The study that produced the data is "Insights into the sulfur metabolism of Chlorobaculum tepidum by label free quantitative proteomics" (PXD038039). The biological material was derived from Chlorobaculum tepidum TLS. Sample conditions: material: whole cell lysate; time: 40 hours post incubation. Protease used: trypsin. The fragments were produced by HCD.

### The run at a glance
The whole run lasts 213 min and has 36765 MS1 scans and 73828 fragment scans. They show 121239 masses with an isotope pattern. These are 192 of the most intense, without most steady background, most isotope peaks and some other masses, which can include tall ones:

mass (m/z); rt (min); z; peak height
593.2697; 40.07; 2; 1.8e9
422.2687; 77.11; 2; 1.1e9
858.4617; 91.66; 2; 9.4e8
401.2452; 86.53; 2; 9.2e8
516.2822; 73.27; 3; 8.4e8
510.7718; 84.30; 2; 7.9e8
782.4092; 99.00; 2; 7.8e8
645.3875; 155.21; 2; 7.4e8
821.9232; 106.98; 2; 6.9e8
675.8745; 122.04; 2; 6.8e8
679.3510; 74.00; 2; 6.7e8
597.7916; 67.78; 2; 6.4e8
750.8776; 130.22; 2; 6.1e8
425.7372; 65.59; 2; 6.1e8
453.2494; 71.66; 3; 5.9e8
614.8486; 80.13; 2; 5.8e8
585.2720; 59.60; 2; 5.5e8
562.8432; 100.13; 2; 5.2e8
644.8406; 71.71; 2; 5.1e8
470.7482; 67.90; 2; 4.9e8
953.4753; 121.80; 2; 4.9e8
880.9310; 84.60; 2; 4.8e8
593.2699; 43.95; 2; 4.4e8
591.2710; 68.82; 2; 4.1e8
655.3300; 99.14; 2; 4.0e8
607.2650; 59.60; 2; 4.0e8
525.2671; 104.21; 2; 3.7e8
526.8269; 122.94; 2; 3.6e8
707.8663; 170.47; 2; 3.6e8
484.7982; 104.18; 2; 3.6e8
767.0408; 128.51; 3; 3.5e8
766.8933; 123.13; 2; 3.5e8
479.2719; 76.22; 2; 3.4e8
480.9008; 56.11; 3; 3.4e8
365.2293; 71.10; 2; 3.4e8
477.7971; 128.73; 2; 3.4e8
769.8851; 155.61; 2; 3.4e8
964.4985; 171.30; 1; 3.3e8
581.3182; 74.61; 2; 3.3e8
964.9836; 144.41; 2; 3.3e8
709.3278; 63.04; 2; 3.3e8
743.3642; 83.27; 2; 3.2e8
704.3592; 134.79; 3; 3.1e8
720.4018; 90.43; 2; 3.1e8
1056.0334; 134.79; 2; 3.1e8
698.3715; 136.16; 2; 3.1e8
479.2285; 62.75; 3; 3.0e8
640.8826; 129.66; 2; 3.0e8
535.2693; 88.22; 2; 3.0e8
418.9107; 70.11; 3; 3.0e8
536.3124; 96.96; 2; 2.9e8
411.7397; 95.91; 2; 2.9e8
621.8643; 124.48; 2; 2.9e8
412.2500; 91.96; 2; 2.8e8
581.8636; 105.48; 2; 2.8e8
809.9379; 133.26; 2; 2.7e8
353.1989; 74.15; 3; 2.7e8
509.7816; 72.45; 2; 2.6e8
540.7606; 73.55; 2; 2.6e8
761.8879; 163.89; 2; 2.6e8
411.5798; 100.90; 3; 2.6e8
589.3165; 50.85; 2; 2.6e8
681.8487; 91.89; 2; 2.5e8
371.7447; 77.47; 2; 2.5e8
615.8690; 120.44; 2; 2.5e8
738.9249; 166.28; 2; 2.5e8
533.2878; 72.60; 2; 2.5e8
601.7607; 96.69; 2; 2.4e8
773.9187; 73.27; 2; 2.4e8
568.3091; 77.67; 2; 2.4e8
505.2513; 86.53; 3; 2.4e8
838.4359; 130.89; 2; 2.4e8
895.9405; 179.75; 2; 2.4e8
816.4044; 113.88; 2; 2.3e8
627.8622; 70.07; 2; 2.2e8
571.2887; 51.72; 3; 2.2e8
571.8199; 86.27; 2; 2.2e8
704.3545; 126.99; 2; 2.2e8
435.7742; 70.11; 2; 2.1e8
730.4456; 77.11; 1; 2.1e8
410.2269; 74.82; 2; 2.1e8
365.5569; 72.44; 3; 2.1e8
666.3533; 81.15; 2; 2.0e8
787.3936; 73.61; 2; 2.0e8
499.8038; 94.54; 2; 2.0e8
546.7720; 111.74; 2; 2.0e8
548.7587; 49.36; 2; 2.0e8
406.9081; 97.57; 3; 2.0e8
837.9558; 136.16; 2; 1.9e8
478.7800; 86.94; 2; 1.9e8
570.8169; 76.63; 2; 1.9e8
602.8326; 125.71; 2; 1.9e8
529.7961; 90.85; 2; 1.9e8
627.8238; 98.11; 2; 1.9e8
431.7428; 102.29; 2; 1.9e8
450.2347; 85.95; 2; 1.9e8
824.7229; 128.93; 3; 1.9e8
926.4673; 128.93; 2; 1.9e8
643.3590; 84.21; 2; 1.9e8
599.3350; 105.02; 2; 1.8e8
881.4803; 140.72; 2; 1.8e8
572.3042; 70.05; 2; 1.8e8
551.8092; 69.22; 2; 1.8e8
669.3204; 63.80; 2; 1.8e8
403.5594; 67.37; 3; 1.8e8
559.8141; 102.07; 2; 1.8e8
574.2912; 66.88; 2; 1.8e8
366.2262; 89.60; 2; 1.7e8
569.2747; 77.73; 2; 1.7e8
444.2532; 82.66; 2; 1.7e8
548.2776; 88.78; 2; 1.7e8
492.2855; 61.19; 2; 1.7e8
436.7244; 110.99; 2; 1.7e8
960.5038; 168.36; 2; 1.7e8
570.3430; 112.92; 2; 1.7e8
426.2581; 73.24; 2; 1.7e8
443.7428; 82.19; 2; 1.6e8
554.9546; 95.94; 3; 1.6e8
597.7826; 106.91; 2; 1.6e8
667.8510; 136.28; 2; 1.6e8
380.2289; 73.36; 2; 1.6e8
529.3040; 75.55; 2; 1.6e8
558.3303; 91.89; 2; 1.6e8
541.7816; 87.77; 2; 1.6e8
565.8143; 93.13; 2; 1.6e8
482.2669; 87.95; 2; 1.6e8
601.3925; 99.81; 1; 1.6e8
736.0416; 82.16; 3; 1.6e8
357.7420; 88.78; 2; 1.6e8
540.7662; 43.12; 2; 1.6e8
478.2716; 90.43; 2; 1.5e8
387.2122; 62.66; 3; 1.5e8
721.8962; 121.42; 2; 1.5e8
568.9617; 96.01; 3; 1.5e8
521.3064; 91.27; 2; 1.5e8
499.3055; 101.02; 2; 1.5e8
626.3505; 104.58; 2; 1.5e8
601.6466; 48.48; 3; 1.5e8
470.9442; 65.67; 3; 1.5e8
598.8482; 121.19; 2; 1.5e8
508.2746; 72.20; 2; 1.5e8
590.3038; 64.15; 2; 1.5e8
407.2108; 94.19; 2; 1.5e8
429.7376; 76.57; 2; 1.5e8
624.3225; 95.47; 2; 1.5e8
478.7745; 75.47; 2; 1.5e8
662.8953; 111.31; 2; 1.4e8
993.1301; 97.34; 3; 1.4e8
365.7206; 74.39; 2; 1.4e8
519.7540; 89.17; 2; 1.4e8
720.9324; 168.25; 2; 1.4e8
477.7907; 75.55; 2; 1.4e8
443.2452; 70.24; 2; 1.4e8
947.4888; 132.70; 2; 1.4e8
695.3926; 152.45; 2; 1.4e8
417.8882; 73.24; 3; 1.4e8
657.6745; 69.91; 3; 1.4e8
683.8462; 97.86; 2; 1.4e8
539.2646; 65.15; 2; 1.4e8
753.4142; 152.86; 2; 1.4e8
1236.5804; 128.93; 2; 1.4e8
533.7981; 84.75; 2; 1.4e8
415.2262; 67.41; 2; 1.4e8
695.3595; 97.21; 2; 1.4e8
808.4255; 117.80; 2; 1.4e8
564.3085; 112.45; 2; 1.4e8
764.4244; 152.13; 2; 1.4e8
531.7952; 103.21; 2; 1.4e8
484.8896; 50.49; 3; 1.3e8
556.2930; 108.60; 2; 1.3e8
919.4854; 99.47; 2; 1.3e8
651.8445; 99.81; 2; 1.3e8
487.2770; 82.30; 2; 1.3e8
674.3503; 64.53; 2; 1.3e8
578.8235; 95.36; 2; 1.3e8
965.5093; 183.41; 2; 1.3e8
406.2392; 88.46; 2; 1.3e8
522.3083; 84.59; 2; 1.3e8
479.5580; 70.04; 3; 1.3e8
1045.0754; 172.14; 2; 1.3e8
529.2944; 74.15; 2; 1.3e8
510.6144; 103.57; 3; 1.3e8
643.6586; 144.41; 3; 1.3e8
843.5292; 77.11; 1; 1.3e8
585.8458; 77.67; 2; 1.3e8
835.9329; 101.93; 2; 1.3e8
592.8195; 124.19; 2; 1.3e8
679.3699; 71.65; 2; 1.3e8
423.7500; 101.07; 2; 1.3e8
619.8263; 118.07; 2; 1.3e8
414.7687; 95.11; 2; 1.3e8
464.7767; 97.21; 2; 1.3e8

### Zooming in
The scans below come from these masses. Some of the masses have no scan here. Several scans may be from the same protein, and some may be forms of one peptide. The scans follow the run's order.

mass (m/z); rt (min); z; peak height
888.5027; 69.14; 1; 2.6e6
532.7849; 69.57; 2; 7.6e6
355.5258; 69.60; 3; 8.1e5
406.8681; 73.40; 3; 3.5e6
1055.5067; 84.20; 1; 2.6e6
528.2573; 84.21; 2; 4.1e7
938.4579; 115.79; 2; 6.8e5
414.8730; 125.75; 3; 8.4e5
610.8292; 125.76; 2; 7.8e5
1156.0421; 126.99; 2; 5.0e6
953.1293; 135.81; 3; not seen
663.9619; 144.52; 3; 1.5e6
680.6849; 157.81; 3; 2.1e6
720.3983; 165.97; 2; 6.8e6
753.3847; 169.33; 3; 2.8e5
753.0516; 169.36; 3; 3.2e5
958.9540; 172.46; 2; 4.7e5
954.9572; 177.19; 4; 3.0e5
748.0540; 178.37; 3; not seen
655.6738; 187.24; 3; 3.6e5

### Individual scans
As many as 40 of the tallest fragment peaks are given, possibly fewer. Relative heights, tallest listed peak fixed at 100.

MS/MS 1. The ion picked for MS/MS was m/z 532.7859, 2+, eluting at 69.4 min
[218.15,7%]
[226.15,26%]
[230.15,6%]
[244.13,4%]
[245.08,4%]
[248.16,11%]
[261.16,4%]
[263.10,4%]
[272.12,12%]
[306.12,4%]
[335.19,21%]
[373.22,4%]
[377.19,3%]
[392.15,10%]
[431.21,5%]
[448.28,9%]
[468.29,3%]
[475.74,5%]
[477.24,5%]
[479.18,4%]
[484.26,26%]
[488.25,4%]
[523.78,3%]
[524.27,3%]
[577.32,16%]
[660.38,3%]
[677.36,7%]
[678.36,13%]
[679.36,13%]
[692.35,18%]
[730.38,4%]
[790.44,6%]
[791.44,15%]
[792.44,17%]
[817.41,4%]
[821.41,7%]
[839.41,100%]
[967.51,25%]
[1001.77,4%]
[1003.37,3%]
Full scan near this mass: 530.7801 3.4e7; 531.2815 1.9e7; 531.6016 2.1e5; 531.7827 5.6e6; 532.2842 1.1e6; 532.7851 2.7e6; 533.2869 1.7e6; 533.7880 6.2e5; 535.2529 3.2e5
Candidates:
1) PKFDELSTK, almost certain, 99%
Protein: ATP synthase subunit beta 2 (atpD2, Q8KAC9)
Fragment matches: 839.41 y7, 226.15 b2, 484.26 y8++, 967.51 y8, 335.19 y3, 692.35 y6, 577.32 y5, 248.16 y2, 392.15 internal-FDE, 448.28 y4, 821.41 y7-H2O, 230.15 y2-H2O, 431.21 internal-ELST, 475.74 y8-NH3++, 730.38 b6, 817.41 b7, 373.22 b3, 488.25 b4, 263.10 internal-FD, 245.08 internal-DE, 524.27 precursor-NH3++, 523.78 precursor-H2O++

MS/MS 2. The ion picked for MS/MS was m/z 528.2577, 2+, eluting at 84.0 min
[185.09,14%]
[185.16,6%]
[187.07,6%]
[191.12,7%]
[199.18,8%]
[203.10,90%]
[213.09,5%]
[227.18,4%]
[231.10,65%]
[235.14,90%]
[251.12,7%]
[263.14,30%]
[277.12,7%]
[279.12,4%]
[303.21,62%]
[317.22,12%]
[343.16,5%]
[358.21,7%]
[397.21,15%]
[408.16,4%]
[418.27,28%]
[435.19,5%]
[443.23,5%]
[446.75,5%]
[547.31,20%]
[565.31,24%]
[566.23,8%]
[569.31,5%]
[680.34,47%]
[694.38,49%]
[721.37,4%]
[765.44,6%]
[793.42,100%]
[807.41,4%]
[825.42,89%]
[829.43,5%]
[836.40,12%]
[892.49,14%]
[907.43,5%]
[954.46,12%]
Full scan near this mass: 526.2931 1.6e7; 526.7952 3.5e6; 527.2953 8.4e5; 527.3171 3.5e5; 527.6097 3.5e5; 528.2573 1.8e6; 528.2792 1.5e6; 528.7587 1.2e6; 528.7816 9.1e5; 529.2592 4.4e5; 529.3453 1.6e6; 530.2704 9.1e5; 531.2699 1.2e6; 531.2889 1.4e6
Candidates:
1) TEMFETGIK, almost certain, 99%
Protein: ATP synthase subunit beta 2 (atpD2, Q8KAC9)
Fragment matches: 203.10 a2, 825.42 y7, 231.10 b2, 694.38 y6, 418.27 y4, 547.31 y5, 317.22 y3, 954.46 y8, 277.12 internal-FE, 251.12 internal-MF-CO, 213.09 b2-H2O, 435.19 internal-FETG, 408.16 internal-EMF, 279.12 internal-MF, 807.41 y7-H2O

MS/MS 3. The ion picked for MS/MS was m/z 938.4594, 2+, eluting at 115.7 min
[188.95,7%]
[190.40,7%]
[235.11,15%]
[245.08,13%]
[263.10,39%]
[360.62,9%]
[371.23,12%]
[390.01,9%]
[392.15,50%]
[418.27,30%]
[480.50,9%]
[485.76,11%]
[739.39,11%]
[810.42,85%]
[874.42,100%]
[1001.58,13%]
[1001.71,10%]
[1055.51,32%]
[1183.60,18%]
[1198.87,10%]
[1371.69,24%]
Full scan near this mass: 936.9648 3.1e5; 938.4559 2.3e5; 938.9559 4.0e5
Candidates:
1) FDELSTKTEMFETGIK, highly likely, 90%
Protein: ATP synthase subunit beta 2 (atpD2, Q8KAC9)
Fragment matches: 392.15 b3, 263.10 b2, 1055.51 y9, 418.27 y4, 1371.69 y12, 1183.60 y10, 235.11 a2, 245.08 internal-DE

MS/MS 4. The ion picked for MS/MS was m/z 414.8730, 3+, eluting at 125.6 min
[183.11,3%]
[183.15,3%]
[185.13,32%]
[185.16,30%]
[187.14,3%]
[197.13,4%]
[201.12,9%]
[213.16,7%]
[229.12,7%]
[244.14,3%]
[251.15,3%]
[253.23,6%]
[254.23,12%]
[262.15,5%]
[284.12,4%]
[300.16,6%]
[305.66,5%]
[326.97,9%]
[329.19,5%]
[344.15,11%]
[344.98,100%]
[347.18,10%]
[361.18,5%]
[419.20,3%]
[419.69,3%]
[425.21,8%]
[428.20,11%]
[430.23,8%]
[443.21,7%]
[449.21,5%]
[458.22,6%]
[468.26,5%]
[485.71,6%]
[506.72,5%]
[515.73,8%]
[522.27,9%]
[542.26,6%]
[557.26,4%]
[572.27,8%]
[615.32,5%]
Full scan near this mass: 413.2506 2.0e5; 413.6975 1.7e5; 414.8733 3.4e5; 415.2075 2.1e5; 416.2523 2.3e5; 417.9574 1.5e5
Candidates:
1) VIDLLEPYSR with a calcium ion in place of two protons (+37.947 Da) (unlocalised), highly likely, 90%
Protein: ATP synthase subunit beta 2 (atpD2, Q8KAC9)
Fragment matches: 185.16 a2, 522.27 y4, 572.27 y9++, 515.73 y8++, 425.21 y3, 213.16 b2, 458.22 y7++, 506.72 y8-H2O++, 262.15 y2, 449.21 y7-H2O++, 244.14 y2-H2O

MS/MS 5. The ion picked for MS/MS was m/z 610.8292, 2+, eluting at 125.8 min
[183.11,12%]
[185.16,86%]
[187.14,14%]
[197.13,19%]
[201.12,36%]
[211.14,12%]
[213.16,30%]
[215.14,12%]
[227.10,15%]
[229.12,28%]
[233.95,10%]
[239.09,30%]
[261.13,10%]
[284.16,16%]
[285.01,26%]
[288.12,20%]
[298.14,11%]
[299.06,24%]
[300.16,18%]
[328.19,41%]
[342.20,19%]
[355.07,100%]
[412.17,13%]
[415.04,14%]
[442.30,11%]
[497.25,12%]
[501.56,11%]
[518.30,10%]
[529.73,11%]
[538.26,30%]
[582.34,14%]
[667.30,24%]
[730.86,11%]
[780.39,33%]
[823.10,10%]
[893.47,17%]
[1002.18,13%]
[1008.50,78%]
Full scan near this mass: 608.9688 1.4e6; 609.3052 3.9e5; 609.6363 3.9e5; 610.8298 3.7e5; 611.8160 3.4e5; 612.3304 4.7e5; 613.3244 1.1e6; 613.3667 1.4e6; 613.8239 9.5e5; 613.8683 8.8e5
Candidates:
1) VIDLLEP[Oxidation]YSR, more likely than not, 70%
Protein: ATP synthase subunit beta 2 (atpD2, Q8KAC9), if the peptide is right
Fragment matches: 185.16 a2, 1008.50 y8, 328.19 b3, 780.39 y6, 213.16 b2, 538.26 y4, 667.30 y5, 342.20 internal-IDL, 893.47 y7

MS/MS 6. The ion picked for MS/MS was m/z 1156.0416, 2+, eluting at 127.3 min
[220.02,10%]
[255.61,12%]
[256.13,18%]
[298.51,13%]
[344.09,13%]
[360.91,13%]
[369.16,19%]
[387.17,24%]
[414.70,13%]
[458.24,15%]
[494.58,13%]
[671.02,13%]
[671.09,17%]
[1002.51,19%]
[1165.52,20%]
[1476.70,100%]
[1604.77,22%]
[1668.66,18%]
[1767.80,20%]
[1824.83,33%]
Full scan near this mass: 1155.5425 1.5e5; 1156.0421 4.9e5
Candidates:
1) MPSAVGYQPTLSTEMGELQDR as its M+1 isotope, highly likely, 90%
Protein: ATP synthase subunit beta 2 (atpD2, Q8KAC9)
Fragment matches: 1476.70 y13, 1824.83 y16, 387.17 b4, 1604.77 y14, 1165.52 y10, 1767.80 y15, 369.16 b4-H2O, 256.13 internal-PSA

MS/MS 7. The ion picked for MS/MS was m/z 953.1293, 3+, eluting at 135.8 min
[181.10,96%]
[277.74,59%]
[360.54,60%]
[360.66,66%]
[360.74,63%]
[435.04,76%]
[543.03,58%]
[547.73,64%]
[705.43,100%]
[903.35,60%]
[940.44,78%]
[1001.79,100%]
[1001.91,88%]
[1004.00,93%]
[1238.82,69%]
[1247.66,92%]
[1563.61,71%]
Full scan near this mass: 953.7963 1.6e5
Candidates:
1) M[Oxidation]PSAVGYQPTLSTEMGELQDRITSTK as its M+1 isotope, about even, 55%
Protein: ATP synthase subunit beta 2 (atpD2, Q8KAC9), if the peptide is right
Fragment matches: 705.43 y6, 181.10 b2-CH4SO, 1004.00 y18++, 1247.66 y11

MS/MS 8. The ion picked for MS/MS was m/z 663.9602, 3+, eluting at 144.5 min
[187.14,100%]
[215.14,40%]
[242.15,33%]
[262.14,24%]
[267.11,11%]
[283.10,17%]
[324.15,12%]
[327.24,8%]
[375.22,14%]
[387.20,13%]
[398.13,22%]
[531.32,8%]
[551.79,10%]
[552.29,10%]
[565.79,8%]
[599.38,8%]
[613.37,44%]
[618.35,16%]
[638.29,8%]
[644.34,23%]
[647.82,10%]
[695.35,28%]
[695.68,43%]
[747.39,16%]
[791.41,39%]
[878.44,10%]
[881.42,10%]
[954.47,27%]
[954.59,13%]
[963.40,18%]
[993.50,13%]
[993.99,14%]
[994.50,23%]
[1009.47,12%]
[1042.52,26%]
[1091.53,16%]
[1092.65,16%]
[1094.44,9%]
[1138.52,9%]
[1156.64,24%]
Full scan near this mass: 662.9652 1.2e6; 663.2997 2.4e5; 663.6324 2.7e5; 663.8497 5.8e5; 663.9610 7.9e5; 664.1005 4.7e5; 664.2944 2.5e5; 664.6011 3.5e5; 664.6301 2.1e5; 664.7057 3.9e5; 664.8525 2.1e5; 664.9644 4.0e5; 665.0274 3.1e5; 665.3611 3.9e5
Candidates:
1) EGNDLWHEMMESGVIDK, almost certain, 99%
Protein: ATP synthase subunit beta 2 (atpD2, Q8KAC9)
Fragment matches: 262.14 y2, 398.13 b4-H2O, 963.40 b8-H2O, 283.10 b3-H2O, 618.35 y6, 747.39 y7, 375.22 y3, 1009.47 y9, 878.44 y8, 1094.44 b9-H2O, 1138.52 y10, 531.32 y5, 638.29 y11++
Likely co-fragmented peptide: TLLGALPPKGQQLEDHYFGSIPDR/4 at m/z 663.85, with 215.14 b2, 387.20 y3, 644.34 y6, 791.41 y7, 954.47 y8, 1091.53 y9

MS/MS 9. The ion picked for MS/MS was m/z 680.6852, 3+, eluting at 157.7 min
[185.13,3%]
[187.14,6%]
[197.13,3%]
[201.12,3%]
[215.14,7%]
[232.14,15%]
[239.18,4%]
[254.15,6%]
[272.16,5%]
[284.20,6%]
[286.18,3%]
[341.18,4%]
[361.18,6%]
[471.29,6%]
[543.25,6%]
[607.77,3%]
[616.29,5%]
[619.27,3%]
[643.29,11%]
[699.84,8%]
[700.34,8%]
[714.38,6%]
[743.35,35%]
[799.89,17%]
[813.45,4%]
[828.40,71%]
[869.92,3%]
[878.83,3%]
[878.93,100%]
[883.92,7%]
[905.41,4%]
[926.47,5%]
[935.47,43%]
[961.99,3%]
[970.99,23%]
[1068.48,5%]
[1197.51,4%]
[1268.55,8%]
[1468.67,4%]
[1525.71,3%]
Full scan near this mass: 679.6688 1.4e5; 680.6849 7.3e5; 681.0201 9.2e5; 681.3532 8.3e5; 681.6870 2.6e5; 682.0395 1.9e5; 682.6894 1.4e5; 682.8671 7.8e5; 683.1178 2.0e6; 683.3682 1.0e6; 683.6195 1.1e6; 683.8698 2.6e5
Candidates:
1) VALTGLSIAEYFREEEGR, almost certain, 99%
Protein: ATP synthase subunit beta 2 (atpD2, Q8KAC9)
Fragment matches: 878.93 y15++, 828.40 y14++, 935.47 y16++, 743.35 y12++, 970.99 y17++, 799.89 y13++, 232.14 y2, 643.29 y10++, 700.34 y11++ isotope, 699.84 y11++, 1268.55 y10-NH3, 215.14 internal-LT, 284.20 b3, 543.25 y8++, 361.18 y3, 187.14 internal-LT-CO, 254.15 internal-LTG-H2O, 272.16 internal-LTG, 1068.48 y8-NH3, 926.47 y16-H2O++, 1468.67 y12-NH3, 1197.51 y9-NH3, 905.41 y7-NH3, 619.27 y5, 201.12 internal-LS, 869.92 y15-H2O++, 286.18 internal-ALT, 185.13 internal-AL, 961.99 y17-H2O++, 197.13 internal-LT-H2O, 607.77 y9++

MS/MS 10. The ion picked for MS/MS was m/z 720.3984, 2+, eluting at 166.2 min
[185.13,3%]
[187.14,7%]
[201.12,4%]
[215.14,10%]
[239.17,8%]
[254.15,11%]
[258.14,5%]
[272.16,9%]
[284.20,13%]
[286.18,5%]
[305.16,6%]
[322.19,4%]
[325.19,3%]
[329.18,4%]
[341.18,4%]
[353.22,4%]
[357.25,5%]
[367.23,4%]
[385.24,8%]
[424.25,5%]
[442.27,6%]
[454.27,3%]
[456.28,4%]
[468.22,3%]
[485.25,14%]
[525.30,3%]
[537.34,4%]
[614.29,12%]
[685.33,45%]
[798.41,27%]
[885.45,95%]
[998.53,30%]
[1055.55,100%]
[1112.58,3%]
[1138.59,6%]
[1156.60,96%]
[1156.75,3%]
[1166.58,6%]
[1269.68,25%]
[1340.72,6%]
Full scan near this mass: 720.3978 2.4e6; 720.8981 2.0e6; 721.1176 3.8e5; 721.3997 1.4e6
Candidates:
1) VALTGLSIAEYFR, almost certain, 99%
Protein: ATP synthase subunit beta 2 (atpD2, Q8KAC9)
Fragment matches: 1055.55 y9, 1156.60 y10, 885.45 y7, 685.33 y5, 998.53 y8, 798.41 y6, 1269.68 y11, 485.25 y3, 284.20 b3, 614.29 y4, 254.15 internal-LTG-H2O, 215.14 internal-LT, 272.16 internal-LTG, 385.24 b4, 187.14 internal-LT-CO, 1138.59 y10-H2O, 1340.72 y12, 442.27 b5, 305.16 y2-NH3, 357.25 a4, 286.18 internal-ALT, 258.14 internal-GLS, 424.25 b5-H2O, 367.23 b4-H2O, 201.12 internal-LS, 322.19 y2, 537.34 b6-H2O, 468.22 y3-NH3, 185.13 internal-AL

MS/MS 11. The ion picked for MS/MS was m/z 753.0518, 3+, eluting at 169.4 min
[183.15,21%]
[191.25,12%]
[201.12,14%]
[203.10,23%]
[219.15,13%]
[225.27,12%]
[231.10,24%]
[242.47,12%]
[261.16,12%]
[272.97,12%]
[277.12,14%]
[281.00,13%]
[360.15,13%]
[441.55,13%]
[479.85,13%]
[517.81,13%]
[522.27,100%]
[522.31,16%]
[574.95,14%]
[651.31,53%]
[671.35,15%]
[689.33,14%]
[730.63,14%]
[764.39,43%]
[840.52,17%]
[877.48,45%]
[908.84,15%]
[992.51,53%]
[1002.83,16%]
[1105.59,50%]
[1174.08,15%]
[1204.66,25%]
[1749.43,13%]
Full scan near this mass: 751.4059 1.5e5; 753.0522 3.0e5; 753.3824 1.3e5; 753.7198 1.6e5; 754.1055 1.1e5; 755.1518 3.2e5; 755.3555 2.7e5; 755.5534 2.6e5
Candidates:
1) TEM[Oxidation]FETGIKVIDLLEPYSR, highly likely, 90%
Protein: ATP synthase subunit beta 2 (atpD2, Q8KAC9)
Fragment matches: 522.27 y4, 992.51 y8, 651.31 y5, 1105.59 y9, 877.48 y7, 764.39 y6, 1204.66 y10, 231.10 b2, 203.10 a2, 277.12 internal-FE

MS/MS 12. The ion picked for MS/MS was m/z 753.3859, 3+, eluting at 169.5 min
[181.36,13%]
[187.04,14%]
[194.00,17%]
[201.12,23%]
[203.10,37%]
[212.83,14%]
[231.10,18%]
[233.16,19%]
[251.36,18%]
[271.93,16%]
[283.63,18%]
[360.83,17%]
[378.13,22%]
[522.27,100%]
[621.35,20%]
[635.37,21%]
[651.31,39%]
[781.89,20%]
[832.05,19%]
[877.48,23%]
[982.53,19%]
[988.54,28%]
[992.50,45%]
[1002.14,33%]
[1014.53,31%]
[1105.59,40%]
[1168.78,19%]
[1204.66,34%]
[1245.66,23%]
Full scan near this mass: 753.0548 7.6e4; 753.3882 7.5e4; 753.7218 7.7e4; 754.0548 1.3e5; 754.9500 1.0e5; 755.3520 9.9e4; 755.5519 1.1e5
Candidates:
1) TEM[Oxidation]FETGIKVIDLLEPYSR as its M+1 isotope, highly likely, 90%
Protein: ATP synthase subunit beta 2 (atpD2, Q8KAC9)
Fragment matches: 522.27 y4, 992.50 y8, 1105.59 y9, 651.31 y5, 203.10 a2, 1204.66 y10, 877.48 y7, 378.13 b3, 231.10 b2

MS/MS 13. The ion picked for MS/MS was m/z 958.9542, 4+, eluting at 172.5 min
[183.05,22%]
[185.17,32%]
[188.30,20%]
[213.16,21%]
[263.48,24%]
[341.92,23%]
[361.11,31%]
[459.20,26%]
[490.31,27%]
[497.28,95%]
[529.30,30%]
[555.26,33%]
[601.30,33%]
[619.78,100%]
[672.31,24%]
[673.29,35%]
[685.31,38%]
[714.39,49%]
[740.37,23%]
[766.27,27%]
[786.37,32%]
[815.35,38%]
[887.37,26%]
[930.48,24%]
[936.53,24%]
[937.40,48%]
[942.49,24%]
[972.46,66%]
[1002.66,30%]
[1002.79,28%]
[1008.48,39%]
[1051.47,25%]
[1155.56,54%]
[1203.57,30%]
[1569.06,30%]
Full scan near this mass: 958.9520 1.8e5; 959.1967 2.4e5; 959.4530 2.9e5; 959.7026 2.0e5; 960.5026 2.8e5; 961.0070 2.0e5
Candidates:
1) TREGNDLWHEMMESGVIDKTALVFGQM[Oxidation]NEPPGAR as its M+1 isotope, highly likely, 85%
Protein: ATP synthase subunit beta 2 (atpD2, Q8KAC9)
Fragment matches: 619.78 b10++, 497.28 y5, 972.46 b8, 1155.56 y11-CH4SO, 815.35 b13++, 685.31 b11++, 673.29 b6, 555.26 b9++, 786.37 b7, 887.37 b15++, 740.37 y7

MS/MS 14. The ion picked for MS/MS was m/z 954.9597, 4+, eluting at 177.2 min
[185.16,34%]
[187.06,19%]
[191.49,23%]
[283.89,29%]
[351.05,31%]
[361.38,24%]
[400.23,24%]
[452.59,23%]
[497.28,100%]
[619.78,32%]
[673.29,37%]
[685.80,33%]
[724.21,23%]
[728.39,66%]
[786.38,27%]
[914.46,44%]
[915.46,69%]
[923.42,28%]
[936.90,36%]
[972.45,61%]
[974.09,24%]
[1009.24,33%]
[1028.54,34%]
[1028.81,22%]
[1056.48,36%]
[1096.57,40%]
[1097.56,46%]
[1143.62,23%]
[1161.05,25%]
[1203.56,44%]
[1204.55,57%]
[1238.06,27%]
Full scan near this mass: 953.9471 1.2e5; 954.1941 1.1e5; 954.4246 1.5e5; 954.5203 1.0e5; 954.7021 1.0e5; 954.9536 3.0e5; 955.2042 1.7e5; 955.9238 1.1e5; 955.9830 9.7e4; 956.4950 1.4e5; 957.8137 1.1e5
Candidates:
1) TREGNDLWHEMMESGVIDKTALVFGQMNEPPGAR as its M+1 isotope, highly likely, 90%
Protein: ATP synthase subunit beta 2 (atpD2, Q8KAC9)
Fragment matches: 497.28 y5, 972.45 b8, 1203.56 y11, 673.29 b6, 1056.48 y10, 936.90 b16++, 619.78 b10++, 786.38 b7, 400.23 y4

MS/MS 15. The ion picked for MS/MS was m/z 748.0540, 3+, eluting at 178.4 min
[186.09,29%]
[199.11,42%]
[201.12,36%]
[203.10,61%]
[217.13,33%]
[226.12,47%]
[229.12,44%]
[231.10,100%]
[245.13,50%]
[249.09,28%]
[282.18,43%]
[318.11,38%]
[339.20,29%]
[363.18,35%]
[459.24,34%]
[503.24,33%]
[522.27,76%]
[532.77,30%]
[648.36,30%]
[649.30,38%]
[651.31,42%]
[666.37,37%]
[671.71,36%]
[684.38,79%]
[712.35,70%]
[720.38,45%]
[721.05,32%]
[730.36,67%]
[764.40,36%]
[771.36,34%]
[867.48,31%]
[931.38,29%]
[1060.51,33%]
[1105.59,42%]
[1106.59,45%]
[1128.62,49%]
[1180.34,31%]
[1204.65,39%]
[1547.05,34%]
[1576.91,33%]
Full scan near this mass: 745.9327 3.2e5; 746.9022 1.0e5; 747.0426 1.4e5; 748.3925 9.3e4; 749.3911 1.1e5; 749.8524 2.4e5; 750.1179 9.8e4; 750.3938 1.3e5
Candidates:
1) TEMFETGIKVIDLLEPYSR as its M+1 isotope, highly likely, 90%
Protein: ATP synthase subunit beta 2 (atpD2, Q8KAC9)
Fragment matches: 231.10 b2, 522.27 y4, 203.10 a2, 245.13 y2-NH3, 1106.59 y9 isotope, 1105.59 y9, 651.31 y5, 1204.65 y10, 764.40 y6

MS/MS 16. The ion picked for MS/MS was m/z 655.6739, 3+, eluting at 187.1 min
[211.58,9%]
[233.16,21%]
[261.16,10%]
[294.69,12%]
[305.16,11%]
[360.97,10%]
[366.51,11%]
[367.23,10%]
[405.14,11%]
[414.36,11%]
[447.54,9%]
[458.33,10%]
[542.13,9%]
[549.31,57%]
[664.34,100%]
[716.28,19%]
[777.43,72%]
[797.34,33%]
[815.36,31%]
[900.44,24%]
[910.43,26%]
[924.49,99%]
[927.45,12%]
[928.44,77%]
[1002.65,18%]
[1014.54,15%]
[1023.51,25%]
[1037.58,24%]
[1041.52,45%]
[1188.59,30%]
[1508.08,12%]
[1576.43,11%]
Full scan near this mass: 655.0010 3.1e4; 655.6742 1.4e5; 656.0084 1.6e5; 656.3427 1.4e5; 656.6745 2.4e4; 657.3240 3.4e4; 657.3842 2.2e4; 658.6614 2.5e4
Candidates:
1) EEEGRDVLLFIDNIFR, highly likely, 90%
Protein: ATP synthase subunit beta 2 (atpD2, Q8KAC9)
Fragment matches: 664.34 y5, 924.49 y7, 928.44 b8, 777.43 y6, 549.31 y4, 1041.52 b9, 797.34 b7-H2O, 815.36 b7, 1188.59 b10, 910.43 b8-H2O, 1023.51 b9-H2O, 900.44 a8, 1037.58 y8, 233.16 internal-LF-CO, 716.28 b6, 305.16 y2-NH3, 261.16 internal-LF

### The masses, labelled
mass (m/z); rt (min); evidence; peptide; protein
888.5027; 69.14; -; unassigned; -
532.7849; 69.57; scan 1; PKFDELSTK; atpD2
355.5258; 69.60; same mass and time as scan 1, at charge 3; PKFDELSTK; atpD2
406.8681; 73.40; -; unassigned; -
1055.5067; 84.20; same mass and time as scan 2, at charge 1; TEMFETGIK; atpD2
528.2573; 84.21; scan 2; TEMFETGIK; atpD2
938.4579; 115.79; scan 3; FDELSTKTEMFETGIK; atpD2
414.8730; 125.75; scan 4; VIDLLEPYSR and a calcium ion in place of two protons (+37.947 Da), position not fixed by the fragments; atpD2
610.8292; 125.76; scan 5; VIDLLEP[Oxidation]YSR (uncertain); atpD2, if the peptide is right
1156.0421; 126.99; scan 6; MPSAVGYQPTLSTEMGELQDR as its M+1 isotope; atpD2
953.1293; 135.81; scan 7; M[Oxidation]PSAVGYQPTLSTEMGELQDRITSTK as its M+1 isotope (uncertain); atpD2, if the peptide is right
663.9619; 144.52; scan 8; EGNDLWHEMMESGVIDK; atpD2
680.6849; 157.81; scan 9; VALTGLSIAEYFREEEGR; atpD2
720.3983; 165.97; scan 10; VALTGLSIAEYFR; atpD2
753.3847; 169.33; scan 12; TEM[Oxidation]FETGIKVIDLLEPYSR as its M+1 isotope; atpD2
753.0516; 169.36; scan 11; TEM[Oxidation]FETGIKVIDLLEPYSR; atpD2
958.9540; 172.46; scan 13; TREGNDLWHEMMESGVIDKTALVFGQM[Oxidation]NEPPGAR as its M+1 isotope; atpD2
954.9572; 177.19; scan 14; TREGNDLWHEMMESGVIDKTALVFGQMNEPPGAR as its M+1 isotope; atpD2
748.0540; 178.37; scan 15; TEMFETGIKVIDLLEPYSR as its M+1 isotope; atpD2
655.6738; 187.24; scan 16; EEEGRDVLLFIDNIFR; atpD2

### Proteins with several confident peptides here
- Scans 1, 2, 3, 4, 6, 8, 9, 10, 11, 12, 13, 14, 15 and 16: 11 peptides of ATP synthase subunit beta 2 (atpD2, Q8KAC9). These scans cover residues 116-143, 185-218, 221-249 and 264-284 of its 462 residues. Scans 5 and 7 may belong here too.